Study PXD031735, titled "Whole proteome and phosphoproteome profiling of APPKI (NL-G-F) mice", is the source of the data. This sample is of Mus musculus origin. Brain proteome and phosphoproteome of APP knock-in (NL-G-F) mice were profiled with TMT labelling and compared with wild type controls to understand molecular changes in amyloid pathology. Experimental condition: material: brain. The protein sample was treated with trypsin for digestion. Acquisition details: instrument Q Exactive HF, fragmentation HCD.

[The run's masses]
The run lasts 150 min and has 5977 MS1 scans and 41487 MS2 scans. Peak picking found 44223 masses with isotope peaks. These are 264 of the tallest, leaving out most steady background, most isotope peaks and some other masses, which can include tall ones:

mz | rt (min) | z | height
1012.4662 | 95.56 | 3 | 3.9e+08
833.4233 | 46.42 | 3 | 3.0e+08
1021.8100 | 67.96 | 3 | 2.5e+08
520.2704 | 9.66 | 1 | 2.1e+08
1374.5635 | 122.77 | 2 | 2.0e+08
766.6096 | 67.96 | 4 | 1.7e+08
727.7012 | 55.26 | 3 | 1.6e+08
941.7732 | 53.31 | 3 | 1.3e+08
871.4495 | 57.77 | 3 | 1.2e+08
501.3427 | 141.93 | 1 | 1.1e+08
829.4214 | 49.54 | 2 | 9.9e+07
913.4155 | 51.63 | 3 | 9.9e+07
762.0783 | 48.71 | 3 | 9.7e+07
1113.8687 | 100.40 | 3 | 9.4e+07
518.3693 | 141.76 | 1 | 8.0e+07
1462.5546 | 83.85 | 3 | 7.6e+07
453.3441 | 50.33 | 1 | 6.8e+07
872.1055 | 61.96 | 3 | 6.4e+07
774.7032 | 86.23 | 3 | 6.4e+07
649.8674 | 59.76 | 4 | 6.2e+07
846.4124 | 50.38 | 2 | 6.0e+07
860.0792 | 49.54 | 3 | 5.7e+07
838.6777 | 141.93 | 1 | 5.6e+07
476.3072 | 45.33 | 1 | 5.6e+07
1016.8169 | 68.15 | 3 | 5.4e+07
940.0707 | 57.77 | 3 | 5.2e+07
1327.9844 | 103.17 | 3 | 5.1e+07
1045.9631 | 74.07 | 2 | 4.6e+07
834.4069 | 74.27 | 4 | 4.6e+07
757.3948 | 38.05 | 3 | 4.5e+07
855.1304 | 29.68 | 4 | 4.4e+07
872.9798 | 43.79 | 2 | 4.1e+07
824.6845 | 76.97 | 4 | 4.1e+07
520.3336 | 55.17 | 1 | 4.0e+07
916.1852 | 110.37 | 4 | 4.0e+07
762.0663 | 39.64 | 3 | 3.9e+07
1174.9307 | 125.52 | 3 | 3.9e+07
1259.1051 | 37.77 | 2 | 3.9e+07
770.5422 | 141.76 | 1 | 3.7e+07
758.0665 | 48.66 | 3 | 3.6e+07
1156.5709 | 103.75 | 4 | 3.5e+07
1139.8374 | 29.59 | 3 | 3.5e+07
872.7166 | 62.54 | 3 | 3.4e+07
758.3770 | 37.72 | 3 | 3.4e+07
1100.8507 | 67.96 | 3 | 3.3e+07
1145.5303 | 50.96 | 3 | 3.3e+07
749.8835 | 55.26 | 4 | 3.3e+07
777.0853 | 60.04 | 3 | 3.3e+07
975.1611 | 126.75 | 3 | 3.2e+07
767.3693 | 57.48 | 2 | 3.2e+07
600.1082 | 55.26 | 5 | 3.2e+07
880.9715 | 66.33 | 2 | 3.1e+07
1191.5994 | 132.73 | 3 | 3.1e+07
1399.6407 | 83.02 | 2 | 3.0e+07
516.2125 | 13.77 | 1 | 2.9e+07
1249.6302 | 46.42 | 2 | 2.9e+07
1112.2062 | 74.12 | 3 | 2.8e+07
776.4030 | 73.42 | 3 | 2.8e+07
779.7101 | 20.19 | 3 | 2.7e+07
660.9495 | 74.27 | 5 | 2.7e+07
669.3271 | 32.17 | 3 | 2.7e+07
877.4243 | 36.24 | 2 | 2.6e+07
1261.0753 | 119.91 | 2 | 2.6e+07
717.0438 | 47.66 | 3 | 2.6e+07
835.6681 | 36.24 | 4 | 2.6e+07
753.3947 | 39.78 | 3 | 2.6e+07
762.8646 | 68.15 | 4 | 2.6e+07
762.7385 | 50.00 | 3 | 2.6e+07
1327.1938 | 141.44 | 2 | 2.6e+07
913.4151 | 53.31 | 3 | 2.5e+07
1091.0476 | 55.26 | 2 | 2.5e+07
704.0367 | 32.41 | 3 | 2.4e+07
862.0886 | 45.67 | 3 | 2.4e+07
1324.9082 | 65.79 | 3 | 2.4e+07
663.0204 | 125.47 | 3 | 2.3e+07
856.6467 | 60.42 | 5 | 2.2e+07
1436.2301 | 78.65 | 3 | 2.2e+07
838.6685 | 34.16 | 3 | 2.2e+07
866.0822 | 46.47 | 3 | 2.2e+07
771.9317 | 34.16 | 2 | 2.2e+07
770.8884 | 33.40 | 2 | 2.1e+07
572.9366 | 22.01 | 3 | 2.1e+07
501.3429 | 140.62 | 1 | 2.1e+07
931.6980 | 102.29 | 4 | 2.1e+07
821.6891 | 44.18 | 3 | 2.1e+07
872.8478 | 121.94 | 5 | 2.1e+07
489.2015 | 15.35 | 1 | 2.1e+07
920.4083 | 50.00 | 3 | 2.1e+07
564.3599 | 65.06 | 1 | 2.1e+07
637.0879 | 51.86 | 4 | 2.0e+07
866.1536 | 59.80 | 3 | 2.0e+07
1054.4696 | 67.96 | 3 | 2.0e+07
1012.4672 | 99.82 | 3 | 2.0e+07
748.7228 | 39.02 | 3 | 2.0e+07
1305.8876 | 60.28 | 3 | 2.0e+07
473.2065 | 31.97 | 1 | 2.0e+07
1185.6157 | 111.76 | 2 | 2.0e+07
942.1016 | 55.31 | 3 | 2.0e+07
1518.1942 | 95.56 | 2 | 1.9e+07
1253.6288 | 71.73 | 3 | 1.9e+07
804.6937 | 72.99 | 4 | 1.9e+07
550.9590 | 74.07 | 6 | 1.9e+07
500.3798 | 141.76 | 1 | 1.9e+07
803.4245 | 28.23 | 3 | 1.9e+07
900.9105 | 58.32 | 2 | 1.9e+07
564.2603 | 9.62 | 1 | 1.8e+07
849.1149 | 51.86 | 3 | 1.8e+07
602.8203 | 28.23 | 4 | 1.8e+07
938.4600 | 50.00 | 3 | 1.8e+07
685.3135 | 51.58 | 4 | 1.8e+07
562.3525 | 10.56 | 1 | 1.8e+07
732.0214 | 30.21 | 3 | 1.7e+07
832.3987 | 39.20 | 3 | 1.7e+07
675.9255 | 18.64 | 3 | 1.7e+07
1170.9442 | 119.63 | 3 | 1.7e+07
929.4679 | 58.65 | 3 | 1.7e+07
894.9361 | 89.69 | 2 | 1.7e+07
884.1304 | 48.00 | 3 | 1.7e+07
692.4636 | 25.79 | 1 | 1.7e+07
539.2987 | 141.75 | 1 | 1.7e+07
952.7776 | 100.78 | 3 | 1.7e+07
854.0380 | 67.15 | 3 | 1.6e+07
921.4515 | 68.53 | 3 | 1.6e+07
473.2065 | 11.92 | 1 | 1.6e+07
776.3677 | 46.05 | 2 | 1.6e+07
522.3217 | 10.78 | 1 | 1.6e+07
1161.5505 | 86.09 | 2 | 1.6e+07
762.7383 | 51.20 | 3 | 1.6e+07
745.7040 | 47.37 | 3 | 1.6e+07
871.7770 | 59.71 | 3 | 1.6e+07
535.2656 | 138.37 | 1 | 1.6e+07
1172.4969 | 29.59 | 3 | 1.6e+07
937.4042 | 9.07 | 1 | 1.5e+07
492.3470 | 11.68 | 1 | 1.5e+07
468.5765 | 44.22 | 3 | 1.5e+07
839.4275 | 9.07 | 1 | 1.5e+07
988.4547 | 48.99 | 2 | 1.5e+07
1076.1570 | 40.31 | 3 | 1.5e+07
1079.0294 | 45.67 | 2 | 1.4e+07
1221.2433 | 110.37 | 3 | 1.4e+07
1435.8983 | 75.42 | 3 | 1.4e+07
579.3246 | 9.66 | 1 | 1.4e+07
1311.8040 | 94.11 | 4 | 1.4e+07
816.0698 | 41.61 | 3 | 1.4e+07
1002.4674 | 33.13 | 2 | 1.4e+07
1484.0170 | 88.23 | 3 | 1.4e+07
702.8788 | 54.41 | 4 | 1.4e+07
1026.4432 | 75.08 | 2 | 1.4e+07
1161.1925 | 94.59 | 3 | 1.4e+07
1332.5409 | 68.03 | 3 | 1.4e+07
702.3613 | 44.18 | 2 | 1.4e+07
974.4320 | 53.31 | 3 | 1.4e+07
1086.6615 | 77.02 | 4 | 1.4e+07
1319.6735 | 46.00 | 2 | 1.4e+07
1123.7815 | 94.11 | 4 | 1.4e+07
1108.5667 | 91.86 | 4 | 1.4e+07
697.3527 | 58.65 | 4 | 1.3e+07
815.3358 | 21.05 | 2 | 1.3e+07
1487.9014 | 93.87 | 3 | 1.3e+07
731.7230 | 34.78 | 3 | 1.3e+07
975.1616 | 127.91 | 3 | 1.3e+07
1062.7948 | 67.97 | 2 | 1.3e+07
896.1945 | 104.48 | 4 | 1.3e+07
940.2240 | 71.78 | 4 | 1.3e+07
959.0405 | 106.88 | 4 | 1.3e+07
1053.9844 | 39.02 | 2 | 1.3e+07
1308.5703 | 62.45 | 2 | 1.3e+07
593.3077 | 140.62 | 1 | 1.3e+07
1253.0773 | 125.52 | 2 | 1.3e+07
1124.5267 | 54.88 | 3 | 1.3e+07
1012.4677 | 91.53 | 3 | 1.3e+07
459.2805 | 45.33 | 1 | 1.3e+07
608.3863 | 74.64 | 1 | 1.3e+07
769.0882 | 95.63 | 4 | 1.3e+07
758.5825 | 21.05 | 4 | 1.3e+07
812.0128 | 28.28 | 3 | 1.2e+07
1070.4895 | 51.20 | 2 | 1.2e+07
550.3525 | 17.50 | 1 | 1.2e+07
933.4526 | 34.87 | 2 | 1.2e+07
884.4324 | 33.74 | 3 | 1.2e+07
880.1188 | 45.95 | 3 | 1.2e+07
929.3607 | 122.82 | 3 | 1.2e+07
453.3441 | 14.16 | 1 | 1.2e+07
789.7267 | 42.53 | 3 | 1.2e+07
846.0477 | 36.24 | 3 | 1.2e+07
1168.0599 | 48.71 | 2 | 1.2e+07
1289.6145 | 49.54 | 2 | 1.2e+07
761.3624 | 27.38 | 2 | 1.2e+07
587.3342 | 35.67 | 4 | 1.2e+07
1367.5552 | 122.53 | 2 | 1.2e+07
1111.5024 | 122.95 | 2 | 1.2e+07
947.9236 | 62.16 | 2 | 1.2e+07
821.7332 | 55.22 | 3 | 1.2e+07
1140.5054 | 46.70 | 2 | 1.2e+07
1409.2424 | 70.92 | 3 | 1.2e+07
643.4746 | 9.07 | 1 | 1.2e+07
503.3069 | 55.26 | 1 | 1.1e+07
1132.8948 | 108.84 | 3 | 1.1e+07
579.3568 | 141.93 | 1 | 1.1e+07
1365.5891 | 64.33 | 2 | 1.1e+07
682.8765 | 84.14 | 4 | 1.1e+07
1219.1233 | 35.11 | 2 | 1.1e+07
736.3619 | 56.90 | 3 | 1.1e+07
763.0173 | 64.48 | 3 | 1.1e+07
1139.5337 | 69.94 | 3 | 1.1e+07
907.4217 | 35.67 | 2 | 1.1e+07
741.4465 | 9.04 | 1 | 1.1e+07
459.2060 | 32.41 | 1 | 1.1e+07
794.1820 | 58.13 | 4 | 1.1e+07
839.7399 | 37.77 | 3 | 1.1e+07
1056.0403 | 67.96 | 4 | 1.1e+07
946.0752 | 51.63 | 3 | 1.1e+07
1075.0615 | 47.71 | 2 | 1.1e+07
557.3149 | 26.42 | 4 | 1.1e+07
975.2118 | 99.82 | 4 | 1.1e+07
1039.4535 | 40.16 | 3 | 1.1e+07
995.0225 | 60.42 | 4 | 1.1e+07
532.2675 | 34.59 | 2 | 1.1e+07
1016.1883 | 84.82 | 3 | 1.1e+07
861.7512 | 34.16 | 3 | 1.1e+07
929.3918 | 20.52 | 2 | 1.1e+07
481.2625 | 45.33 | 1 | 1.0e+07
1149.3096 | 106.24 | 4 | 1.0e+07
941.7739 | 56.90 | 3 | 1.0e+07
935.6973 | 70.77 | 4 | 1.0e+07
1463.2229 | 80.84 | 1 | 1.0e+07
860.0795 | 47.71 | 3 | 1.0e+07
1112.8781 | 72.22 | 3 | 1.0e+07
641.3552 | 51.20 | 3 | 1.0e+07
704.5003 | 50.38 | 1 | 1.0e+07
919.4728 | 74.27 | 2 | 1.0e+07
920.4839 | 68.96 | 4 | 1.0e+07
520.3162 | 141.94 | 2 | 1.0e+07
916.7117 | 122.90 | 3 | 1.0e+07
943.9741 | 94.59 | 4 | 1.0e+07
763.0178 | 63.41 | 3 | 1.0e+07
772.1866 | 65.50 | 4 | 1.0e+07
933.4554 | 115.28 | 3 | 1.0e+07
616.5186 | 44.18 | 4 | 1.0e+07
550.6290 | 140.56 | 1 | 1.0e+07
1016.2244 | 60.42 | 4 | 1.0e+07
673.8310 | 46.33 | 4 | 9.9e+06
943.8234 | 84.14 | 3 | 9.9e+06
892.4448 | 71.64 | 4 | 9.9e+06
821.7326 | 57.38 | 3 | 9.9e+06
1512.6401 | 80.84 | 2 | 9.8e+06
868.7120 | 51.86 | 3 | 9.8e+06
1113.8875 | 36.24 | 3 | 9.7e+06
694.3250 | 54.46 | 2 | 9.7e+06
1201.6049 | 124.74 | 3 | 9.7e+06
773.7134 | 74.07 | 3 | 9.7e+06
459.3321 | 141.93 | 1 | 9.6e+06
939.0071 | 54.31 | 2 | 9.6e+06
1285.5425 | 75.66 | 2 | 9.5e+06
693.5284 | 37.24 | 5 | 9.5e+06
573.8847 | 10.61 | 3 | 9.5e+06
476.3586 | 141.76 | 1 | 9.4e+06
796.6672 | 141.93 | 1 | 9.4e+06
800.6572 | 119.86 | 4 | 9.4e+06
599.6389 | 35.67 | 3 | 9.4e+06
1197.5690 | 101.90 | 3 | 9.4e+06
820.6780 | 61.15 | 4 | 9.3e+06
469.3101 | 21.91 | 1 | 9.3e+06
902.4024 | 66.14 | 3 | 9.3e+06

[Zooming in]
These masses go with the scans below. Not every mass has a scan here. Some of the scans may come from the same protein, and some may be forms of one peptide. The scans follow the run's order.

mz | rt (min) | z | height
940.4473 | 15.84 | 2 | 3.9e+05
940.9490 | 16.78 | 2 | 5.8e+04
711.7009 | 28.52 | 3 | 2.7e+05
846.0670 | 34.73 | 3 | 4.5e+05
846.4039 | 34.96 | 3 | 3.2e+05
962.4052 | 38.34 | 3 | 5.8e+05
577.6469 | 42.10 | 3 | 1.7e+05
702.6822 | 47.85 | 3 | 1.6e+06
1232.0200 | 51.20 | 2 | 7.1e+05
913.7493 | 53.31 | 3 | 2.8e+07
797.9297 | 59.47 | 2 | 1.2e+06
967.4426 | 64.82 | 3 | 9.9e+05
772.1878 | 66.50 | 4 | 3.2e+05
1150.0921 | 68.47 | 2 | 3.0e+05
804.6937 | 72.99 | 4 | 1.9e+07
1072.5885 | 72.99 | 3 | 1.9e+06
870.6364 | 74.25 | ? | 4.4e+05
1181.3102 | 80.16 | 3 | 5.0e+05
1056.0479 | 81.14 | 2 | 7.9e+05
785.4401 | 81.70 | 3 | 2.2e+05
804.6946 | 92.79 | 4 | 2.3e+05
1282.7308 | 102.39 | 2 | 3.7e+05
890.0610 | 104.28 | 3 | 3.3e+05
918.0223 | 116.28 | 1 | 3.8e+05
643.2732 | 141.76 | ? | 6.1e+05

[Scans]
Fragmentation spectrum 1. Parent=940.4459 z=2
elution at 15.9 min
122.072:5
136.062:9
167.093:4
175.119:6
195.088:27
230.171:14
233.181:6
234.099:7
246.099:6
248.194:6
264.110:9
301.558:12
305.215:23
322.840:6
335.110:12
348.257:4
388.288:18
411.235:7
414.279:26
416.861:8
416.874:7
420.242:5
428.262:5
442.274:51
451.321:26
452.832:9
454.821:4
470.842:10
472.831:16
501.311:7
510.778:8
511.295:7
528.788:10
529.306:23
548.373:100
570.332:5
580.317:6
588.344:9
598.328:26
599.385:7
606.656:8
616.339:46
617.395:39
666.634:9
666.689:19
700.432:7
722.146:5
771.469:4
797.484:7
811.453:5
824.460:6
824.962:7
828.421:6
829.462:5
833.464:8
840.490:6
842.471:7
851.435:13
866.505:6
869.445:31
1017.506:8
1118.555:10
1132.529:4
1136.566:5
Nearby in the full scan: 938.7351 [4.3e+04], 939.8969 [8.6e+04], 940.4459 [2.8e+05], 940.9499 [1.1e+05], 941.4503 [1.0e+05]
Candidates:
1. [+304.2071]-HSSPSS[+79.9663]PTS[+79.9663]PK[+304.2071] (65%)
2. [+304.2071]-HSSPS[+79.9663]SPTS[+79.9663]PK[+304.2071] (20%)
3. [+304.2071]-HSSPSSPT[+79.9663]S[+79.9663]PK[+304.2071] (10%)
Protein: Cyclin-dependent kinase 14 (Cdk14, O35495)
Fragment matches (first sequence): 548.373 (y2), 442.274 (b1), 616.339 (b3), 617.395 (y3-H3PO4), 869.445 (b6-H3PO4), 451.321 (y1), 598.328 (b3-H2O), 414.279 (a1), 529.306 (b2), 305.215 (tag ion), 588.344 (a3), 501.311 (a2), 511.295 (b2-H2O)

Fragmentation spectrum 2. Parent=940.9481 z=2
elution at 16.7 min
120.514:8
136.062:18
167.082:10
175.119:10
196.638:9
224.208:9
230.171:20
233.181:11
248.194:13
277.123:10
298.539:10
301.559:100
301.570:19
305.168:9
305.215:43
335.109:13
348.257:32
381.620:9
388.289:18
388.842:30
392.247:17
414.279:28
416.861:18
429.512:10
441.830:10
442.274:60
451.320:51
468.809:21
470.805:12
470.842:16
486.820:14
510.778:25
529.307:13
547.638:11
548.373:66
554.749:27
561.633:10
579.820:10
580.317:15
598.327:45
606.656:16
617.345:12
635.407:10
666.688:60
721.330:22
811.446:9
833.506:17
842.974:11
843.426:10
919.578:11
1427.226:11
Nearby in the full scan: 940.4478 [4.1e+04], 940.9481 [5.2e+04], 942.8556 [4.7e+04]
Candidates:
1. [+304.2071]-HSS[+79.9663]PSS[+79.9663]PTSPK[+304.2071] picked at isotope +1 (55%)
2. [+304.2071]-HSS[+79.9663]PS[+79.9663]SPTSPK[+304.2071] picked at isotope +1 (25%)
3. [+304.2071]-HSSPS[+79.9663]S[+79.9663]PTSPK[+304.2071] picked at isotope +1 (10%)
Protein: Cyclin-dependent kinase 14 (Cdk14, O35495)
Fragment matches (first sequence): 548.373 (y2), 442.274 (b1), 451.320 (y1), 598.327 (b3-H3PO4), 305.215 (tag ion), 414.279 (a1), 833.506 (y5), 529.307 (b2), 635.407 (y3)

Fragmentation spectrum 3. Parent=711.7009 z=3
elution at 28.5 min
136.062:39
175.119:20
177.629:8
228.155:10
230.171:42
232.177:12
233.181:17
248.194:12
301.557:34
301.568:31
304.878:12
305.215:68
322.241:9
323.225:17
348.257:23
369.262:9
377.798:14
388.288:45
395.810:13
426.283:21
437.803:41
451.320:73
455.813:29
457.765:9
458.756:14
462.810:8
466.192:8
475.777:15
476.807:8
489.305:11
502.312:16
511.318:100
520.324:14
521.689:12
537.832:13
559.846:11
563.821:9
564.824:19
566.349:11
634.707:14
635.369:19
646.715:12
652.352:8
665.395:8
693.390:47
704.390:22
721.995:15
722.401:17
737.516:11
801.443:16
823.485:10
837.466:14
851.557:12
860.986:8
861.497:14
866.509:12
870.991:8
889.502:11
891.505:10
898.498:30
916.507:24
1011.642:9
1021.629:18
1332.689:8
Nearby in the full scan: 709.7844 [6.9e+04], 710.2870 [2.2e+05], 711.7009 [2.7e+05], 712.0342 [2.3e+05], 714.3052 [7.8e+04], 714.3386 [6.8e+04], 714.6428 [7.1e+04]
Candidates:
1. [+304.2071]-K[+304.2071]NTS[+79.9663]PPSS[+79.9663]DK[+304.2071] (80%)
2. [+304.2071]-K[+304.2071]NTS[+79.9663]PPS[+79.9663]SDK[+304.2071] (15%)
Protein: Voltage-gated inwardly rectifying potassium channel KCNH7 (Kcnh7, Q9ER47)
Fragment matches (first sequence): 511.318 (b4-H3PO4++), 451.320 (y1), 305.215 (tag ion), 916.507 (y6-H3PO4), 426.283 (b2++), 635.369 (y3-H3PO4), 1021.629 (b4-H3PO4), 722.401 (y4-H3PO4), 458.756 (y6-H3PO4++), 851.557 (b2), 737.516 (b1), 559.846 (b5-H3PO4++), 566.349 (y2), 369.262 (b1++), 476.807 (b3++), 466.192 (y9+++)

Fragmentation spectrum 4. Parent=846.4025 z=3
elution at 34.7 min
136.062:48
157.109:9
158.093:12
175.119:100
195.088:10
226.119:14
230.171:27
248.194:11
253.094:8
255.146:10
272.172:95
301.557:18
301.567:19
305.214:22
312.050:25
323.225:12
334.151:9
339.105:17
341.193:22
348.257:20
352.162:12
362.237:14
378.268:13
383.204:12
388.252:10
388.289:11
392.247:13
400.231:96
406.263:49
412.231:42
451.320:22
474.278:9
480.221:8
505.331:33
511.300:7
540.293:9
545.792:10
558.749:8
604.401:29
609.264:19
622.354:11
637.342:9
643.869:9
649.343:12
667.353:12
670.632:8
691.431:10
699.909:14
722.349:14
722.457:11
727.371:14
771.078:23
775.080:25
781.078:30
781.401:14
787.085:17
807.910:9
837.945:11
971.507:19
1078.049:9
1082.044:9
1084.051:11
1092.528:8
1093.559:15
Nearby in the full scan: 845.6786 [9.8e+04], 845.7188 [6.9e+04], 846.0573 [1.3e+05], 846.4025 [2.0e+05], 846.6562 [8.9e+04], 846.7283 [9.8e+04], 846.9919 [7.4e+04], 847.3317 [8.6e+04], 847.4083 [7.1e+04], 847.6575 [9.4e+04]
Candidates:
1. [+304.2071]-TVVSS[+79.9663]GSAAGEGEVRPST[+79.9663]PQR picked at isotope +1 (50%)
2. [+304.2071]-TVVSSGS[+79.9663]AAGEGEVRPST[+79.9663]PQR picked at isotope +1 (15%)
3. [+304.2071]-TVVSS[+79.9663]GSAAGEGEVRPS[+79.9663]TPQR picked at isotope +1 (10%)
4. [+304.2071]-TVVSS[+79.9663]GS[+79.9663]AAGEGEVRPSTPQR picked at isotope +1 (5%)
Protein: XK-related protein 4 (Xkr4, Q5GH67), if the peptide is right
Fragment matches (first sequence): 175.119 (y1), 400.231 (y3), 406.263 (b1), 412.231 (y7-H3PO4++), 505.331 (b2), 604.401 (b3), 341.193 (int. RPS), 305.214 (tag ion), 378.268 (a1), 158.093 (y1-NH3), 383.204 (y3-NH3), 667.353 (y6-H3PO4), 691.431 (b4), 157.109 (y1-H2O)

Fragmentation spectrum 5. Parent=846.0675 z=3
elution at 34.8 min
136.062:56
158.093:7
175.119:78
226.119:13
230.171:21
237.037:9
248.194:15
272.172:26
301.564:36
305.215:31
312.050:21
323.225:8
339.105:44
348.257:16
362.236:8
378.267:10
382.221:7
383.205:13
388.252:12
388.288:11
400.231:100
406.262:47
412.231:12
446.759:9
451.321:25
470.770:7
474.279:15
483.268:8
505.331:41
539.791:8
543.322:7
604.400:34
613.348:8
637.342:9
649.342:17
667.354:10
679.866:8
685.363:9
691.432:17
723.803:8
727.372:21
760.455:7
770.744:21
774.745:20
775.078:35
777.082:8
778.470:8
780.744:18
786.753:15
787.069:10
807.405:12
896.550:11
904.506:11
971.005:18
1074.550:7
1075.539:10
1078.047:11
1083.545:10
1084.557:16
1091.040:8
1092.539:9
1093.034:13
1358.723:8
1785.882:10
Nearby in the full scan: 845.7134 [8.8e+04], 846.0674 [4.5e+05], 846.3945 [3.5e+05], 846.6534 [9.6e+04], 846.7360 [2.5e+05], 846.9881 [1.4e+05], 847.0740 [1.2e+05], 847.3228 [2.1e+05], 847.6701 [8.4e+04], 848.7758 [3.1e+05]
Candidates:
1. [+304.2071]-TVVSSGS[+79.9663]AAGEGEVRPST[+79.9663]PQR (80%)
2. [+304.2071]-TVVSS[+79.9663]GSAAGEGEVRPST[+79.9663]PQR (15%)
Protein: XK-related protein 4 (Xkr4, Q5GH67)
Fragment matches (first sequence): 400.231 (y3), 175.119 (y1), 406.262 (b1), 505.331 (b2), 604.400 (b3), 305.215 (tag ion), 691.432 (b4), 383.205 (y3-NH3), 412.231 (y7-H3PO4++), 904.506 (b7-H3PO4), 378.267 (a1), 667.354 (y6-H3PO4), 483.268 (y4-H3PO4), 778.470 (b5), 382.221 (y3-H2O), 158.093 (y1-NH3), 760.455 (b5-H2O)

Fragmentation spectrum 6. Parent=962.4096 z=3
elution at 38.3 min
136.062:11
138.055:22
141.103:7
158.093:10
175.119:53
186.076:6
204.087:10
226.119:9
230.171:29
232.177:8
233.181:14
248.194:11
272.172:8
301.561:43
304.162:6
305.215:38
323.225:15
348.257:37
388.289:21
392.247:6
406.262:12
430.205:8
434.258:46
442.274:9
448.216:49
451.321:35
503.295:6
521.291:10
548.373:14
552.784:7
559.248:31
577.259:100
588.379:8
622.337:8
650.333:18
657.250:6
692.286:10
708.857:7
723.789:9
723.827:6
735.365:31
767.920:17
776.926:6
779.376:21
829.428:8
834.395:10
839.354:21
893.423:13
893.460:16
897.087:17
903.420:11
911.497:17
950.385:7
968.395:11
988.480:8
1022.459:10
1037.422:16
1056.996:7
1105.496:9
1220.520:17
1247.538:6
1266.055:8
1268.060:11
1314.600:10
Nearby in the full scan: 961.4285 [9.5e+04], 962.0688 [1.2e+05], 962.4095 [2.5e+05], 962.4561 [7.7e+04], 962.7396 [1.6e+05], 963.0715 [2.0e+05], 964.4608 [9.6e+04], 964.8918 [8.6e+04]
Candidates:
1. [+304.2071]-ESEENET[+79.9663]DK[+304.2071]S[+79.9663]EFDEGSER (90%)
Protein: 17S U2 SnRNP complex component HTATSF1 (Htatsf1, Q8BGC0)
Fragment matches: 577.259 (y5), 175.119 (y1), 448.216 (y4), 434.258 (b1), 305.215 (tag ion), 735.365 (y10-H3PO4++), 559.248 (y5-H2O), 839.354 (y7), 779.376 (b4), 650.333 (b3), 1220.520 (b8-H3PO4), 1037.422 (y9-H3PO4), 893.423 (b5), 406.262 (a1), 968.395 (y8), 1022.459 (b6), 692.286 (y6), 158.093 (y1-NH3), 521.291 (b2), 1105.496 (b7-H3PO4), 622.337 (a3), 430.205 (y4-H2O), 950.385 (y8-H2O), 304.162 (y2)

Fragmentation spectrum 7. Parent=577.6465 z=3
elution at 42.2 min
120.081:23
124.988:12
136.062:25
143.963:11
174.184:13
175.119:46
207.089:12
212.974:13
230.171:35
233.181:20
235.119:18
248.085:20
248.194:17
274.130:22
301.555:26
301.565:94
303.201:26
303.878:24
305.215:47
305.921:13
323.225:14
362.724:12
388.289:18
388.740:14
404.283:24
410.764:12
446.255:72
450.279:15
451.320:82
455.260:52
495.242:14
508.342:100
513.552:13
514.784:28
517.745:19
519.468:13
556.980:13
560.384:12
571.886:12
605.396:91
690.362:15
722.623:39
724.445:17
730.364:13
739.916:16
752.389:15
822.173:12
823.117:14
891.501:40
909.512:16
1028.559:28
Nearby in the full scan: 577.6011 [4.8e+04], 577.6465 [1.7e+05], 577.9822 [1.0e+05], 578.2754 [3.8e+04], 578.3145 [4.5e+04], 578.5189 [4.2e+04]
Candidates:
1. [+304.2071]-VRS[+79.9663]FDHPGK[+304.2071] (99%)
Protein: 4'-phosphopantetheine phosphatase (Pank4, Q80YV4)
Fragment matches: 508.342 (y2), 605.396 (y3), 451.320 (y1), 446.255 (b5-H3PO4++), 305.215 (tag ion), 891.501 (b5-H3PO4), 514.784 (b6-H3PO4++), 1028.559 (b6-H3PO4), 303.201 (y3++), 404.283 (b1), 120.081 (imm F), 235.119 (int. HP), 724.445 (y4-H2O), 388.740 (b4-H3PO4++), 495.242 (b5++), 560.384 (b2)

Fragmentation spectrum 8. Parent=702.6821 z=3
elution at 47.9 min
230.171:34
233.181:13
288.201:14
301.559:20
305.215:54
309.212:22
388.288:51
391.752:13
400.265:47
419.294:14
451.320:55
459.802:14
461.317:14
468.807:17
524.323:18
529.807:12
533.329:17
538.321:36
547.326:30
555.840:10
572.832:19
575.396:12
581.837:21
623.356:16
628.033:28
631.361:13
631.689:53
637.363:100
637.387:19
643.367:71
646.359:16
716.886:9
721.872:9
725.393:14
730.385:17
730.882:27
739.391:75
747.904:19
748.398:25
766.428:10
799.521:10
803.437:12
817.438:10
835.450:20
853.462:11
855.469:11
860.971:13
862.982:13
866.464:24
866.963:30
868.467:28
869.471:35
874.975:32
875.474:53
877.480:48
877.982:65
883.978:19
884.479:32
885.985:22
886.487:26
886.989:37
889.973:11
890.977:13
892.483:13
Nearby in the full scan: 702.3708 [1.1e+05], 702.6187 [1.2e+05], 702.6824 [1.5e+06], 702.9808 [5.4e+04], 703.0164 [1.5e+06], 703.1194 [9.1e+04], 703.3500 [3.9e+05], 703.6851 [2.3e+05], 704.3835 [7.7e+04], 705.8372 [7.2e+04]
Candidates:
1. [+304.2071]-RRLS[+79.9663]FES[+79.9663]EGEK[+304.2071] (90%)
Protein: Voltage-gated inwardly rectifying potassium channel KCNH7 (Kcnh7, Q9ER47)
Fragment matches: 451.320 (y1), 305.215 (tag ion), 400.265 (b4-H3PO4++), 538.321 (b6-H3PO4++), 309.212 (b2++), 835.450 (y5-H3PO4), 637.387 (y3), 461.317 (b1), 799.521 (b4-H3PO4), 766.428 (y4)

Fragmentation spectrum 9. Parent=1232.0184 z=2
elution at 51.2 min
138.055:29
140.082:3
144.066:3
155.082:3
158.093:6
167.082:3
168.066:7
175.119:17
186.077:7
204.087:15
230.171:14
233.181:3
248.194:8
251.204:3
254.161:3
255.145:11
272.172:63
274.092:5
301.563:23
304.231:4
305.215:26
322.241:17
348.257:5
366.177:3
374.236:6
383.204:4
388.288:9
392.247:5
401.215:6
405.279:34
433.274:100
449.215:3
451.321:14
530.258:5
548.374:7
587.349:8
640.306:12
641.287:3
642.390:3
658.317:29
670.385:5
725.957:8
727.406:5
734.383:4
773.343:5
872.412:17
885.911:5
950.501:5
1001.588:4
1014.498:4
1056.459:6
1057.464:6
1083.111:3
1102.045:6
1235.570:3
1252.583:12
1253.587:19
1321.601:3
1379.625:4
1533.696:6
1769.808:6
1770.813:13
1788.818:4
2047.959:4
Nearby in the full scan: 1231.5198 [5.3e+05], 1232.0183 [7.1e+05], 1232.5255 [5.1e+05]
Candidates:
1. [+304.2071]-QPGM[+15.9949]GPGS[+79.9663]PVS[+79.9663]DVDQEEPR picked at isotope +1 (99%)
Protein: Phospholipid phosphatase-related protein type 3 (Plppr3, Q7TPB0)
Fragment matches: 433.274 (b1), 272.172 (y2), 405.279 (a1), 658.317 (y5), 305.215 (tag ion), 1253.587 (y11-H3PO4 13C), 872.412 (y7), 175.119 (y1), 1252.583 (y11-H3PO4), 640.306 (y5-H2O), 255.145 (y2-NH3), 587.349 (b3), 158.093 (y1-NH3), 401.215 (y3), 1057.464 (y9-H3PO4 13C), 1056.459 (y9-H3PO4), 727.406 (b5-CH4SO), 670.385 (b4-CH4SO), 773.343 (y6), 530.258 (y4), 383.204 (y3-H2O), 1014.498 (b8-H3PO4), 734.383 (b4), 155.082 (int. PG), 254.161 (y2-H2O), 641.287 (y5-NH3)

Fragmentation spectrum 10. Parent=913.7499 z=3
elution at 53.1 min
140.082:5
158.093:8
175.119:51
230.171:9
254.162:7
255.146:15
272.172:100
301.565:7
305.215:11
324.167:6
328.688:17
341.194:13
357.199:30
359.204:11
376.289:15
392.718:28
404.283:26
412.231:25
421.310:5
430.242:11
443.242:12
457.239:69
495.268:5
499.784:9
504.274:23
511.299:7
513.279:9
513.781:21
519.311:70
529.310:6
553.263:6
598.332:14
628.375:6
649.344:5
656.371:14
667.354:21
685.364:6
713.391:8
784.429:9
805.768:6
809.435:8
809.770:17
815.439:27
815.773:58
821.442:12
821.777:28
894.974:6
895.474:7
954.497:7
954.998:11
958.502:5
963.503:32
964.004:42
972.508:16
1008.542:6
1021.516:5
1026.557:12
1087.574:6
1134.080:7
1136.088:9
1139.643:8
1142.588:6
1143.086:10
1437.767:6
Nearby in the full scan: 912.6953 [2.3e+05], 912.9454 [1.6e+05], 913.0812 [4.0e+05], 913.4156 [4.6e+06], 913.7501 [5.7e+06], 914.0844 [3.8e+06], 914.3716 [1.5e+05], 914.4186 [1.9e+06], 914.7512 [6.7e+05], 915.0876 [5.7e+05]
Candidates:
1. [+304.2071]-VFDDDSDDIEEEEEADEK[+304.2071] picked at isotope +2 (45%)
2. [+304.2071]-YRTTSSANNPNLMYQDEC[+57.0215]DR (5%)
Protein: 17S U2 SnRNP complex component HTATSF1 (Htatsf1, Q8BGC0), if the peptide is right
Fragment matches (first sequence): 404.283 (b1), 376.289 (a1), 305.215 (tag ion), 895.474 (y5)

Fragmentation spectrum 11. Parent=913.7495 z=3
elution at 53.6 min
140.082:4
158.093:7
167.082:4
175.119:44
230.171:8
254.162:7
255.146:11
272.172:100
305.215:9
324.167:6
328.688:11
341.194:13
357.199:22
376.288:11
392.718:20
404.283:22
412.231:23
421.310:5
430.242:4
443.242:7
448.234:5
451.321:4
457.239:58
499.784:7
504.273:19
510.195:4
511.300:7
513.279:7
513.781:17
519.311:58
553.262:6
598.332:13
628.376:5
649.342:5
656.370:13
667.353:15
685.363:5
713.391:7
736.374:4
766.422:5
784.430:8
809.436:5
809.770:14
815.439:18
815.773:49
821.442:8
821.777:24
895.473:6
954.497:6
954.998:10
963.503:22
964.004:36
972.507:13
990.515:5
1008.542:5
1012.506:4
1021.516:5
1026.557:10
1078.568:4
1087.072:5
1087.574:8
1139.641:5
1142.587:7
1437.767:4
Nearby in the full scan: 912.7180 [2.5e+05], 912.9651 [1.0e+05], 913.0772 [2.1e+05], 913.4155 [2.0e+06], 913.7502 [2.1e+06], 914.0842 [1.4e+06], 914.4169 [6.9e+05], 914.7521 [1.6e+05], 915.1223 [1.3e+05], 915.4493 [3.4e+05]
Candidates: no peptide assigned

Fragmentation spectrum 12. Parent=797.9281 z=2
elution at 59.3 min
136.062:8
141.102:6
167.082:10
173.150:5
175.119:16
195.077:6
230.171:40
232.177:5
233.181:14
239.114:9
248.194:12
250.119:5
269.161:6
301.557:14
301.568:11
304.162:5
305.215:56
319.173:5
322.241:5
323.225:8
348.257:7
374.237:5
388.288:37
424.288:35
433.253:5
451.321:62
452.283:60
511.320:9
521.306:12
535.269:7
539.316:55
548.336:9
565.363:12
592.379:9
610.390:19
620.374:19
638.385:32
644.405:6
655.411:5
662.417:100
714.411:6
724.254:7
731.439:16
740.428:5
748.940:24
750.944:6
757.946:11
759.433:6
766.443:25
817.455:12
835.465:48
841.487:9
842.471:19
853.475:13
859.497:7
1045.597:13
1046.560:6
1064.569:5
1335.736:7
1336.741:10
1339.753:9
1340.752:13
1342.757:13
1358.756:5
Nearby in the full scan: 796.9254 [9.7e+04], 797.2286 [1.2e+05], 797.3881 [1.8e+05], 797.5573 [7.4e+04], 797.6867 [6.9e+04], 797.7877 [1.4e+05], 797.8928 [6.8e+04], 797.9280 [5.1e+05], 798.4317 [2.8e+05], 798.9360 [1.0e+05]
Candidates:
1. [+304.2071]-FSVQS[+79.9663]PNK[+304.2071] (99%)
Protein: WD repeat domain 17 (Wdr17, E9Q271)
Fragment matches: 662.417 (y3), 451.321 (y1), 452.283 (b1), 305.215 (tag ion), 539.316 (b2), 835.465 (b5-H3PO4), 424.288 (a1), 638.385 (b3), 766.443 (b4), 748.940 (p-H3PO4++), 610.390 (a3), 620.374 (b3-H2O), 731.439 (y4-H3PO4), 1045.597 (y7-H3PO4), 521.306 (b2-H2O), 565.363 (y2), 511.320 (a2), 548.336 (y2-NH3), 859.497 (y5-H3PO4), 1046.560 (b7-H3PO4), 644.405 (y3-H2O)

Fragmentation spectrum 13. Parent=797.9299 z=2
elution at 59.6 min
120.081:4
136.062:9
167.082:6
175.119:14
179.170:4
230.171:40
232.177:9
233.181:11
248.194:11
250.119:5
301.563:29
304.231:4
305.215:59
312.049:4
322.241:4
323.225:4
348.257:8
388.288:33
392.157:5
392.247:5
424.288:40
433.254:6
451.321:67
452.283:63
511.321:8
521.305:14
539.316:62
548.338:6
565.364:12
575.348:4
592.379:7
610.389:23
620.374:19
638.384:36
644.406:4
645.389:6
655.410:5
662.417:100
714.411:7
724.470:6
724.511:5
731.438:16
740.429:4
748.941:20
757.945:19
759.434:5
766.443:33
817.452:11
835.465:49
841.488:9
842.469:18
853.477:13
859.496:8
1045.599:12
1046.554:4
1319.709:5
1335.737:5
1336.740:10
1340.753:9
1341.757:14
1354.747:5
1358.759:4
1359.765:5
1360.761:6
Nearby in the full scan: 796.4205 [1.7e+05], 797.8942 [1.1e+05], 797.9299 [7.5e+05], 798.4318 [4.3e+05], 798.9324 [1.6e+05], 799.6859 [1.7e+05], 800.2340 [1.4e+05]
Same precursor as scan 12 and at about the same time. Recurring here: that scan's b1, b2, b3, b4, y1, y2 and y3.
Candidates:
1. [+304.2071]-FSVQS[+79.9663]PNK[+304.2071] (99%)
Protein: WD repeat domain 17 (Wdr17, E9Q271)
Fragment matches: 662.417 (y3), 451.321 (y1), 452.283 (b1), 539.316 (b2), 305.215 (tag ion), 835.465 (b5-H3PO4), 424.288 (a1), 638.384 (b3), 766.443 (b4), 610.389 (a3), 748.941 (p-H3PO4++), 620.374 (b3-H2O), 731.438 (y4-H3PO4), 521.305 (b2-H2O), 565.364 (y2), 1045.599 (y7-H3PO4), 511.321 (a2), 859.496 (y5-H3PO4), 548.338 (y2-NH3), 645.389 (y3-NH3), 644.406 (y3-H2O), 120.081 (imm F), 1046.554 (b7-H3PO4)

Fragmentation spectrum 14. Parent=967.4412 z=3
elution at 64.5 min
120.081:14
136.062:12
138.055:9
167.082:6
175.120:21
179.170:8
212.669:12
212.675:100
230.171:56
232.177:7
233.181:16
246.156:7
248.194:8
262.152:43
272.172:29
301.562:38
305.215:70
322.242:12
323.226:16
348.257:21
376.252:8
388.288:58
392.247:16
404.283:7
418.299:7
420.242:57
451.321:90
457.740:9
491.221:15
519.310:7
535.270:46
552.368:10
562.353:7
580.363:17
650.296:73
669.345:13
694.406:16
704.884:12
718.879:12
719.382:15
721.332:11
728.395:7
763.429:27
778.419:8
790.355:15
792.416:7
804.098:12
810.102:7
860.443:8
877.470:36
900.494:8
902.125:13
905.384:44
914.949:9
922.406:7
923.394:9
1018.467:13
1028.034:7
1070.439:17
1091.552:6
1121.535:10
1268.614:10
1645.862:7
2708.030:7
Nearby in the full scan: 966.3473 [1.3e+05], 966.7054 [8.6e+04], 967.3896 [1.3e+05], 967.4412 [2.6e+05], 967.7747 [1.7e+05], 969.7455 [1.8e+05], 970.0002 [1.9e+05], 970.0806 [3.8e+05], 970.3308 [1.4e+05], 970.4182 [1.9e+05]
Candidates:
1. [+304.2071]-DDDAS[+79.9663]DK[+304.2071]VFEDNS[+79.9663]NEK[+304.2071] (99%)
Protein: 17S U2 SnRNP complex component HTATSF1 (Htatsf1, Q8BGC0)
Fragment matches: 451.321 (y1), 650.296 (b3), 305.215 (tag ion), 420.242 (b1), 535.270 (b2), 905.384 (b6-H3PO4), 877.470 (y5-H3PO4), 763.429 (y4-H3PO4), 580.363 (y2), 694.406 (y3), 392.247 (a1), 790.355 (b5-H3PO4), 719.382 (b8-H3PO4++ 13C), 120.081 (imm F), 669.345 (b7-H3PO4++), 718.879 (b8-H3PO4++), 721.332 (b4), 1268.614 (y8-H3PO4), 1121.535 (y7-H3PO4), 900.494 (y10-H3PO4++), 792.416 (b9-H3PO4++), 562.353 (y2-H2O)

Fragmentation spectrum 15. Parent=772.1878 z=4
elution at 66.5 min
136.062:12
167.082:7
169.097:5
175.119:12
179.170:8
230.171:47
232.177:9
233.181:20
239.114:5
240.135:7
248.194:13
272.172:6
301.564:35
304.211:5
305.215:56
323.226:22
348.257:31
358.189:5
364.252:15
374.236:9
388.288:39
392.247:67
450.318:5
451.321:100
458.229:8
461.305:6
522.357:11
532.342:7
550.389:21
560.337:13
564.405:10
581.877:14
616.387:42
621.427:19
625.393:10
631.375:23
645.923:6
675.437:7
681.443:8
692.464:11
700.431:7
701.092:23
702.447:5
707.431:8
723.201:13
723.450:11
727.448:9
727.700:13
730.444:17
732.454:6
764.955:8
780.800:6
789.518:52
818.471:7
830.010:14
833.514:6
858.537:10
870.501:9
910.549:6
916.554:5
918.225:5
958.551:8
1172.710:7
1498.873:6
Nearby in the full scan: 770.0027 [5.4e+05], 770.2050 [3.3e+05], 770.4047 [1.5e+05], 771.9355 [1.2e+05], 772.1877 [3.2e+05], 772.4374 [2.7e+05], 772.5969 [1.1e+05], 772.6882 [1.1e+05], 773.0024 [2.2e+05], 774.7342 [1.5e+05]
Candidates:
1. [+304.2071]-SPAAVK[+304.2071]S[+79.9663]PAEAK[+304.2071]S[+79.9663]PAAVK[+304.2071] (99%)
Protein: Neurofilament heavy polypeptide (Nefh, P19246)
Fragment matches: 451.321 (y1), 392.247 (b1), 305.215 (tag ion), 789.518 (y5), 616.387 (b7-H3PO4++), 631.375 (b4), 550.389 (y2), 621.427 (y3), 730.444 (b5), 364.252 (a1), 830.010 (y11-H3PO4++), 581.877 (b6++), 560.337 (b3), 692.464 (y4), 858.537 (y6-H3PO4), 681.443 (y8-H3PO4++), 764.955 (b10-H3PO4++), 240.135 (int. PAA), 675.437 (y4-NH3), 700.431 (b9-H3PO4++), 532.342 (a3), 461.305 (a2), 645.923 (y7-H3PO4++), 702.447 (a5), 169.097 (int. PA)

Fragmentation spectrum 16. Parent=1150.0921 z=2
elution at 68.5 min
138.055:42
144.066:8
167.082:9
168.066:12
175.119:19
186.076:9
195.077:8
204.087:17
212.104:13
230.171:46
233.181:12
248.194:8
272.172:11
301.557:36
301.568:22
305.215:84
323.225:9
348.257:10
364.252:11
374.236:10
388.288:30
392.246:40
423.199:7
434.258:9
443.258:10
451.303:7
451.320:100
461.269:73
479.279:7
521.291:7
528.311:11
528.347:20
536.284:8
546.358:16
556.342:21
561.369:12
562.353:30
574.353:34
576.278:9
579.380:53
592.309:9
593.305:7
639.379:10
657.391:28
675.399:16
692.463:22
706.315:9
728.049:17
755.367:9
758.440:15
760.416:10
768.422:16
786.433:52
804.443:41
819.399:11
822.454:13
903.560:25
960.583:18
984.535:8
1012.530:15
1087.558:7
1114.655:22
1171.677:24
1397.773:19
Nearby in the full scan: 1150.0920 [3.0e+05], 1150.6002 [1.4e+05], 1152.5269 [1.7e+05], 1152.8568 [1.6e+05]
Candidates:
1. [+304.2071]-SSIT[+79.9663]EPEGPGGPNIQK[+304.2071] (90%)
2. [+304.2071]-SS[+79.9663]ITEPEGPGGPNIQK[+304.2071] (5%)
Protein: Apoptosis-stimulating of p53 protein 1 (Ppp1r13b, Q62415)
Fragment matches (first sequence): 451.320 (y1), 305.215 (tag ion), 461.269 (b2-H2O), 579.380 (y2), 804.443 (b5-H3PO4), 392.246 (b1), 574.353 (b3-H2O), 562.353 (y2-NH3), 903.560 (y5), 1171.677 (y9), 1114.655 (y8), 692.463 (y3), 1397.773 (y11), 960.583 (y6), 675.399 (b4-H3PO4), 212.104 (int. PN), 561.369 (y2-H2O), 364.252 (a1), 755.367 (b4-H2O), 536.284 (int. PGGPNI), 1087.558 (b8-H3PO4), 423.199 (int. PGGPN), 479.279 (b2)

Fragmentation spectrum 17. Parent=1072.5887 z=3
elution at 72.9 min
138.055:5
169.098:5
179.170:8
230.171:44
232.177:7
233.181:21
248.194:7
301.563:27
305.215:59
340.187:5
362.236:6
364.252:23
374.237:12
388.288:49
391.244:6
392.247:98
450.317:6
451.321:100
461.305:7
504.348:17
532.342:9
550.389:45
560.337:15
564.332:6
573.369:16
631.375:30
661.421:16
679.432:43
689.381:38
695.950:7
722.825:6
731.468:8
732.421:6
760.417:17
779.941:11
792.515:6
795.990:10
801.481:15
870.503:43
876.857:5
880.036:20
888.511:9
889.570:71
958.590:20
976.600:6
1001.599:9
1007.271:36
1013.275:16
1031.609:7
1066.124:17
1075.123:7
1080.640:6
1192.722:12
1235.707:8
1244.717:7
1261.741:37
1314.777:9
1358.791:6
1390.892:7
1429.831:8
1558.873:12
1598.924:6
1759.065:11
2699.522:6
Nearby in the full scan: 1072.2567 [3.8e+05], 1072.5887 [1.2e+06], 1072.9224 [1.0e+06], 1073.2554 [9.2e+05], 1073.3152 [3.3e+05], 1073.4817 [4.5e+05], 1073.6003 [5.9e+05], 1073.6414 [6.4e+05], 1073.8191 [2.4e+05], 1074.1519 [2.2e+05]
Candidates:
1. [+304.2071]-SPAEAK[+304.2071]S[+79.9663]PAEAK[+304.2071]S[+79.9663]PIEVK[+304.2071] (99%)
Protein: Neurofilament heavy polypeptide (Nefh, P19246)
Fragment matches: 451.321 (y1), 392.247 (b1), 889.570 (y5), 305.215 (tag ion), 550.389 (y2), 679.432 (y3), 689.381 (b4), 1261.741 (b7-H3PO4), 631.375 (b7-H3PO4++), 364.252 (a1), 880.036 (y11-H3PO4++), 958.590 (y6-H3PO4), 504.348 (int. AK[+304.2071]), 760.417 (b5), 661.421 (y3-H2O), 560.337 (b3), 801.481 (int. PAEAK[+304.2071]), 1558.873 (b10-H3PO4), 1192.722 (b6), 1759.065 (y11-H3PO4), 779.941 (b10-H3PO4++), 795.990 (y9-H3PO4++), 532.342 (a3), 731.468 (y8-H3PO4++), 1429.831 (b9-H3PO4), 1390.892 (y7-H3PO4), 1031.609 (b12-H3PO4++), 461.305 (a2), 695.950 (y7-H3PO4++), 792.515 (y4), 732.421 (a5), 1358.791 (b8-H3PO4), 340.187 (int. PIE), 169.098 (int. PA)

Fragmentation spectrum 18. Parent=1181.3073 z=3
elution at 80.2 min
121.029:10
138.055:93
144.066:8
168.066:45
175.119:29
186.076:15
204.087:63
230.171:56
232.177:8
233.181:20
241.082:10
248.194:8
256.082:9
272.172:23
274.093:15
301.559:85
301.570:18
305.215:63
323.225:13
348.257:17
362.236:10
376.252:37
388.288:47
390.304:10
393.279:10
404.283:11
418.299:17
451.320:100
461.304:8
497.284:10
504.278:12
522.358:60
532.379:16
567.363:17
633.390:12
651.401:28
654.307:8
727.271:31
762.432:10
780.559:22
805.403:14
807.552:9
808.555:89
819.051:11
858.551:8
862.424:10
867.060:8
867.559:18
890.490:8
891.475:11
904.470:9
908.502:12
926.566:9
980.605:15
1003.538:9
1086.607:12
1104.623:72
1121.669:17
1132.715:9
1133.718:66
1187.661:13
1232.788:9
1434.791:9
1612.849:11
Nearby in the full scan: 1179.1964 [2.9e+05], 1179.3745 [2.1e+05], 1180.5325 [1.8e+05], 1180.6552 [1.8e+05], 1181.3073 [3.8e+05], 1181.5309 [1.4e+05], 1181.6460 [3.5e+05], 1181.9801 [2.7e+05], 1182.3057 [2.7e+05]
Candidates:
1. [+304.2071]-AK[+304.2071]PLDVK[+304.2071]S[+79.9663]PEAQT[+79.9663]PVQEEAK[+304.2071] (99%)
Protein: Neurofilament heavy polypeptide (Nefh, P19246)
Fragment matches: 451.320 (y1), 808.555 (b2), 1104.623 (y7), 1133.718 (b5), 305.215 (tag ion), 522.358 (y2), 376.252 (b1), 651.401 (y3), 780.559 (a2), 867.559 (b8-H3PO4++), 348.257 (a1), 567.363 (b5++), 532.379 (int. VK[+304.2071]), 980.605 (b10-H3PO4++), 1187.661 (y8-H3PO4), 908.502 (y5), 1086.607 (y7-H2O), 633.390 (y3-H2O), 891.475 (y5-NH3), 1612.849 (y12-H3PO4), 762.432 (y4-H2O), 1232.788 (b6), 890.490 (y5-H2O), 654.307 (int. PVQEEA)

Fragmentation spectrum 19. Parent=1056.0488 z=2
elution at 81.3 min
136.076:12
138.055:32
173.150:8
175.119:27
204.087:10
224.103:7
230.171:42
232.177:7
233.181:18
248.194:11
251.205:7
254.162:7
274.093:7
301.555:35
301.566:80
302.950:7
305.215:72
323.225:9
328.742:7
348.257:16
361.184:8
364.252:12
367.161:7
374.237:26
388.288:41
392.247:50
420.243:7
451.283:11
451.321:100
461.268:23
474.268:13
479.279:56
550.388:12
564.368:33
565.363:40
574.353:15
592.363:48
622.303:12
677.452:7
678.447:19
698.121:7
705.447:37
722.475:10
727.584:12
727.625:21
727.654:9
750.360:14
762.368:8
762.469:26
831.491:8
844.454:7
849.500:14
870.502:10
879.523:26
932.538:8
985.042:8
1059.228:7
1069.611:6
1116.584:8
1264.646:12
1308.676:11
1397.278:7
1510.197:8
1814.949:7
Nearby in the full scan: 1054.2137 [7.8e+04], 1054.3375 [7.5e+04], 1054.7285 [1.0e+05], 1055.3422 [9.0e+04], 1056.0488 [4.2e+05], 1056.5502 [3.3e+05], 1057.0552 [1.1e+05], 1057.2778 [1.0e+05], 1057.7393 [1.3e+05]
Candidates:
1. [+304.2071]-SSLLGST[+79.9663]SDSNLNK[+304.2071] (50%)
2. [+304.2071]-SSLLGSTS[+79.9663]DSNLNK[+304.2071] (45%)
Protein: Voltage-gated inwardly rectifying potassium channel KCNH7 (Kcnh7, Q9ER47)
Fragment matches (first sequence): 451.321 (y1), 305.215 (tag ion), 479.279 (b2), 392.247 (b1), 592.363 (b3), 565.363 (y2), 705.447 (b4), 564.368 (a3), 762.469 (b5), 879.523 (y5), 461.268 (b2-H2O), 678.447 (y3), 574.353 (b3-H2O), 849.500 (b6), 364.252 (a1), 451.283 (a2), 1308.676 (y10-H3PO4), 932.538 (b7-H3PO4), 831.491 (b6-H2O), 677.452 (a4)

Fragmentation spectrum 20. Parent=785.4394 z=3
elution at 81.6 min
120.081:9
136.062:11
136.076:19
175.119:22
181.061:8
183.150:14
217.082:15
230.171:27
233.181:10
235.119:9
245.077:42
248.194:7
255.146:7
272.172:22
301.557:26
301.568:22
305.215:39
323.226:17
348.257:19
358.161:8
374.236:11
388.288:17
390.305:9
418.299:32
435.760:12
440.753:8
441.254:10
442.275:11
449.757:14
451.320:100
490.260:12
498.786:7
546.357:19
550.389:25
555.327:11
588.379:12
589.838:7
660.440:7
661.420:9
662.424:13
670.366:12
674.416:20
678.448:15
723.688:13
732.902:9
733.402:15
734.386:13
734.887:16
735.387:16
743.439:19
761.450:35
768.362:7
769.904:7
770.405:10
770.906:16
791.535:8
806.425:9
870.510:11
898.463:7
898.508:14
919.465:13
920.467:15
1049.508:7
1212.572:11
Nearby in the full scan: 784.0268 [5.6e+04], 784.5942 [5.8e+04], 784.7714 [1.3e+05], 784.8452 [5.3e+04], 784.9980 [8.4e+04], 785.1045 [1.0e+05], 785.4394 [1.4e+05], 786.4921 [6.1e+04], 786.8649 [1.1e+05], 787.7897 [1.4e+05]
Candidates:
1. [+304.2071]-LQQSHPLS[+79.9663]ASQIQVK[+304.2071] picked at isotope +2 (60%)
2. [+304.2071]-LQQSHPLSAS[+79.9663]QIQVK[+304.2071] picked at isotope +2 (40%)
Protein: Spectrin alpha chain, non-erythrocytic 1 (Sptan1, P16546)
Fragment matches (first sequence): 451.320 (y1), 305.215 (tag ion), 761.450 (b4), 418.299 (b1), 550.389 (y2), 674.416 (b3), 743.439 (b4-H2O), 546.357 (b2), 678.448 (y3), 449.757 (b5++), 898.508 (b5), 662.424 (y3-NH3 13C), 670.366 (y9-H2O++), 870.510 (a5), 441.254 (b5-H2O++ 13C), 390.305 (a1), 661.420 (y3-NH3), 791.535 (y4), 440.753 (b5-H2O++), 660.440 (y3-H2O)

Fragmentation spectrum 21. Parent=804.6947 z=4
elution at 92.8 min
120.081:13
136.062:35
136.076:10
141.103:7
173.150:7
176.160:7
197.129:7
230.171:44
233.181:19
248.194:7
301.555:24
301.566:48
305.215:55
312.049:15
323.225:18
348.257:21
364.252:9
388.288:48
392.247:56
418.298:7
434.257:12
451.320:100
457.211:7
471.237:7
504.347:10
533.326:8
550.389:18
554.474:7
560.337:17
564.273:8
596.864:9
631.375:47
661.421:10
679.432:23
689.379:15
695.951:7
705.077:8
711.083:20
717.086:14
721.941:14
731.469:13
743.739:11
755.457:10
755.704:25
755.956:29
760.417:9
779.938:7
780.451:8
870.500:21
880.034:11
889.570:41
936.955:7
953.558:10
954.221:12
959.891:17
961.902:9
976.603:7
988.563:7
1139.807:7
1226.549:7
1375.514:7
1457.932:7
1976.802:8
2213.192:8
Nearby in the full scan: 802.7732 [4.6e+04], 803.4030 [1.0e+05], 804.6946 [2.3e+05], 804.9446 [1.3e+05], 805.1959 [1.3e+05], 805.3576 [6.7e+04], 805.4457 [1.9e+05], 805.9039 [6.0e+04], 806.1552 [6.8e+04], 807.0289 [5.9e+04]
The same neutral mass as scan 17, in a different charge state, but 20 min later. Shared peaks include scan 17's b1, b3, b4, b5, y1, y2, y3 and y5.
Candidates:
1. [+304.2071]-SPAEAK[+304.2071]S[+79.9663]PAEAK[+304.2071]S[+79.9663]PIEVK[+304.2071] (99%)
Protein: Neurofilament heavy polypeptide (Nefh, P19246)
Fragment matches: 451.320 (y1), 392.247 (b1), 305.215 (tag ion), 631.375 (b7-H3PO4++), 889.570 (y5), 679.432 (y3), 550.389 (y2), 560.337 (b3), 689.379 (b4), 731.469 (y8-H3PO4++), 880.034 (y11-H3PO4++), 661.421 (y3-H2O), 364.252 (a1), 596.864 (b6++), 760.417 (b5), 780.451 (y8++), 695.951 (y7-H3PO4++), 779.938 (b10-H3PO4++)

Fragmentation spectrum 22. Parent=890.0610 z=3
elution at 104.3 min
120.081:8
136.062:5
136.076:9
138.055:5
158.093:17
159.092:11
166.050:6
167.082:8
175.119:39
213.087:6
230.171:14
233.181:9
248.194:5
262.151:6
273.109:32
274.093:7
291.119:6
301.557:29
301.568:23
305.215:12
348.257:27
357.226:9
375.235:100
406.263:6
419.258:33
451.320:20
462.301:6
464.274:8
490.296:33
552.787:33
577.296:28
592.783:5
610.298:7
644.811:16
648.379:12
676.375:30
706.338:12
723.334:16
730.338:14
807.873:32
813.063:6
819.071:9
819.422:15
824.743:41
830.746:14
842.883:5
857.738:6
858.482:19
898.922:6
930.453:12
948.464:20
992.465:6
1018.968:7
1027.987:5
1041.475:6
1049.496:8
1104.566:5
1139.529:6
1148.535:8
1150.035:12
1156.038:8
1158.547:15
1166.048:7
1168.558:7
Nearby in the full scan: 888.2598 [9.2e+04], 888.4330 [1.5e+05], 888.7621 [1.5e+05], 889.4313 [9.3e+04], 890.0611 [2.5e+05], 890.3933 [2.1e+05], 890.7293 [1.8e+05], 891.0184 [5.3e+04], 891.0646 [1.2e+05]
Candidates:
1. [+304.2071]-NAWLS[+79.9663]PNDS[+79.9663]DRELESDLSR (99%)
Protein: Protein unc-13 homolog C (Unc13c, Q8K0T7)
Fragment matches: 375.235 (y3), 175.119 (y1), 490.296 (b2), 419.258 (b1), 552.787 (y9++), 807.873 (y14-H3PO4++), 676.375 (b3), 577.296 (y5), 948.464 (y8), 858.482 (b5-H3PO4), 158.093 (y1-NH3), 644.811 (y11-H3PO4++), 819.422 (y7), 706.338 (y6), 305.215 (tag ion), 930.453 (y8-H2O), 648.379 (a3), 159.092 (imm W), 357.226 (y3-H2O), 610.298 (y10++), 462.301 (a2), 262.151 (y2), 1104.566 (y9)

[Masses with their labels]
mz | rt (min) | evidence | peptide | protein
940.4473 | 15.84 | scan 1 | [+304.2071]-HSSPSS[+79.9663]PTS[+79.9663]PK[+304.2071] (site uncertain) | Cdk14
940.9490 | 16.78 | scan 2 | [+304.2071]-HSS[+79.9663]PSS[+79.9663]PTSPK[+304.2071] picked at isotope +1 (site uncertain) | Cdk14
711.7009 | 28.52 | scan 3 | [+304.2071]-K[+304.2071]NTS[+79.9663]PPSS[+79.9663]DK[+304.2071] (site uncertain) | Kcnh7
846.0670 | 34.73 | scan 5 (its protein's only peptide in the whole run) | [+304.2071]-TVVSSGS[+79.9663]AAGEGEVRPST[+79.9663]PQR (site uncertain) | Xkr4 (rests on one peptide)
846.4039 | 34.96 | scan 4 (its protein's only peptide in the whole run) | [+304.2071]-TVVSS[+79.9663]GSAAGEGEVRPST[+79.9663]PQR picked at isotope +1 (only a guess) | Xkr4, if the peptide is right (rests on one peptide)
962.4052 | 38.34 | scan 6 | [+304.2071]-ESEENET[+79.9663]DK[+304.2071]S[+79.9663]EFDEGSER | Htatsf1
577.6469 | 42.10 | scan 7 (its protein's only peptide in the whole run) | [+304.2071]-VRS[+79.9663]FDHPGK[+304.2071] | Pank4 (rests on one peptide)
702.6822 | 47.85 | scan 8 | [+304.2071]-RRLS[+79.9663]FES[+79.9663]EGEK[+304.2071] | Kcnh7
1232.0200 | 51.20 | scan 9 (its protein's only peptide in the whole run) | [+304.2071]-QPGM[+15.9949]GPGS[+79.9663]PVS[+79.9663]DVDQEEPR picked at isotope +1 | Plppr3 (rests on one peptide)
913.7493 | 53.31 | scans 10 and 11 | [+304.2071]-VFDDDSDDIEEEEEADEK[+304.2071] picked at isotope +2 (only a guess) | Htatsf1, if the peptide is right
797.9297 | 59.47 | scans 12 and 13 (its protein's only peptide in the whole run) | [+304.2071]-FSVQS[+79.9663]PNK[+304.2071] | Wdr17 (rests on one peptide)
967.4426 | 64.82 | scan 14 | [+304.2071]-DDDAS[+79.9663]DK[+304.2071]VFEDNS[+79.9663]NEK[+304.2071] | Htatsf1
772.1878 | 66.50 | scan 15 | [+304.2071]-SPAAVK[+304.2071]S[+79.9663]PAEAK[+304.2071]S[+79.9663]PAAVK[+304.2071] | Nefh
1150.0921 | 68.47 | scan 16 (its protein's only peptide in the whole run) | [+304.2071]-SSIT[+79.9663]EPEGPGGPNIQK[+304.2071] (site uncertain) | Ppp1r13b (rests on one peptide)
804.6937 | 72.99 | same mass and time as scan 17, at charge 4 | [+304.2071]-SPAEAK[+304.2071]S[+79.9663]PAEAK[+304.2071]S[+79.9663]PIEVK[+304.2071] | Nefh
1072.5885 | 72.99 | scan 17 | [+304.2071]-SPAEAK[+304.2071]S[+79.9663]PAEAK[+304.2071]S[+79.9663]PIEVK[+304.2071] | Nefh
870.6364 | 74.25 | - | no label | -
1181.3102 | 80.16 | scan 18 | [+304.2071]-AK[+304.2071]PLDVK[+304.2071]S[+79.9663]PEAQT[+79.9663]PVQEEAK[+304.2071] | Nefh
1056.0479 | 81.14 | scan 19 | [+304.2071]-SSLLGST[+79.9663]SDSNLNK[+304.2071] (site uncertain) | Kcnh7
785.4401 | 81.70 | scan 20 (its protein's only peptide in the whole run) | [+304.2071]-LQQSHPLS[+79.9663]ASQIQVK[+304.2071] picked at isotope +2 (site uncertain) | Sptan1 (rests on one peptide)
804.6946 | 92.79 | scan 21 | [+304.2071]-SPAEAK[+304.2071]S[+79.9663]PAEAK[+304.2071]S[+79.9663]PIEVK[+304.2071] | Nefh
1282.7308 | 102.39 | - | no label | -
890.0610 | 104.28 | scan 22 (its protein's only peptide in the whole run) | [+304.2071]-NAWLS[+79.9663]PNDS[+79.9663]DRELESDLSR | Unc13c (rests on one peptide)
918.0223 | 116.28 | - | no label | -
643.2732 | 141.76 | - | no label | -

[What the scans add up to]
- Scans 3, 8 and 19: 3 peptides of Voltage-gated inwardly rectifying potassium channel KCNH7 (Kcnh7, Q9ER47). These scans cover residues 312-325, 347-356 and 888-898 of its 1195 residues.
- Scans 6 and 14: 2 peptides of 17S U2 SnRNP complex component HTATSF1 (Htatsf1, Q8BGC0). These scans cover residues 589-606 and 693-708 of its 757 residues. Scan 10 may belong here too.
- Scans 15, 17, 18 and 21: 3 peptides of Neurofilament heavy polypeptide (Nefh, P19246). These scans cover residues 721-738, 751-768 and 827-846 of its 1090 residues.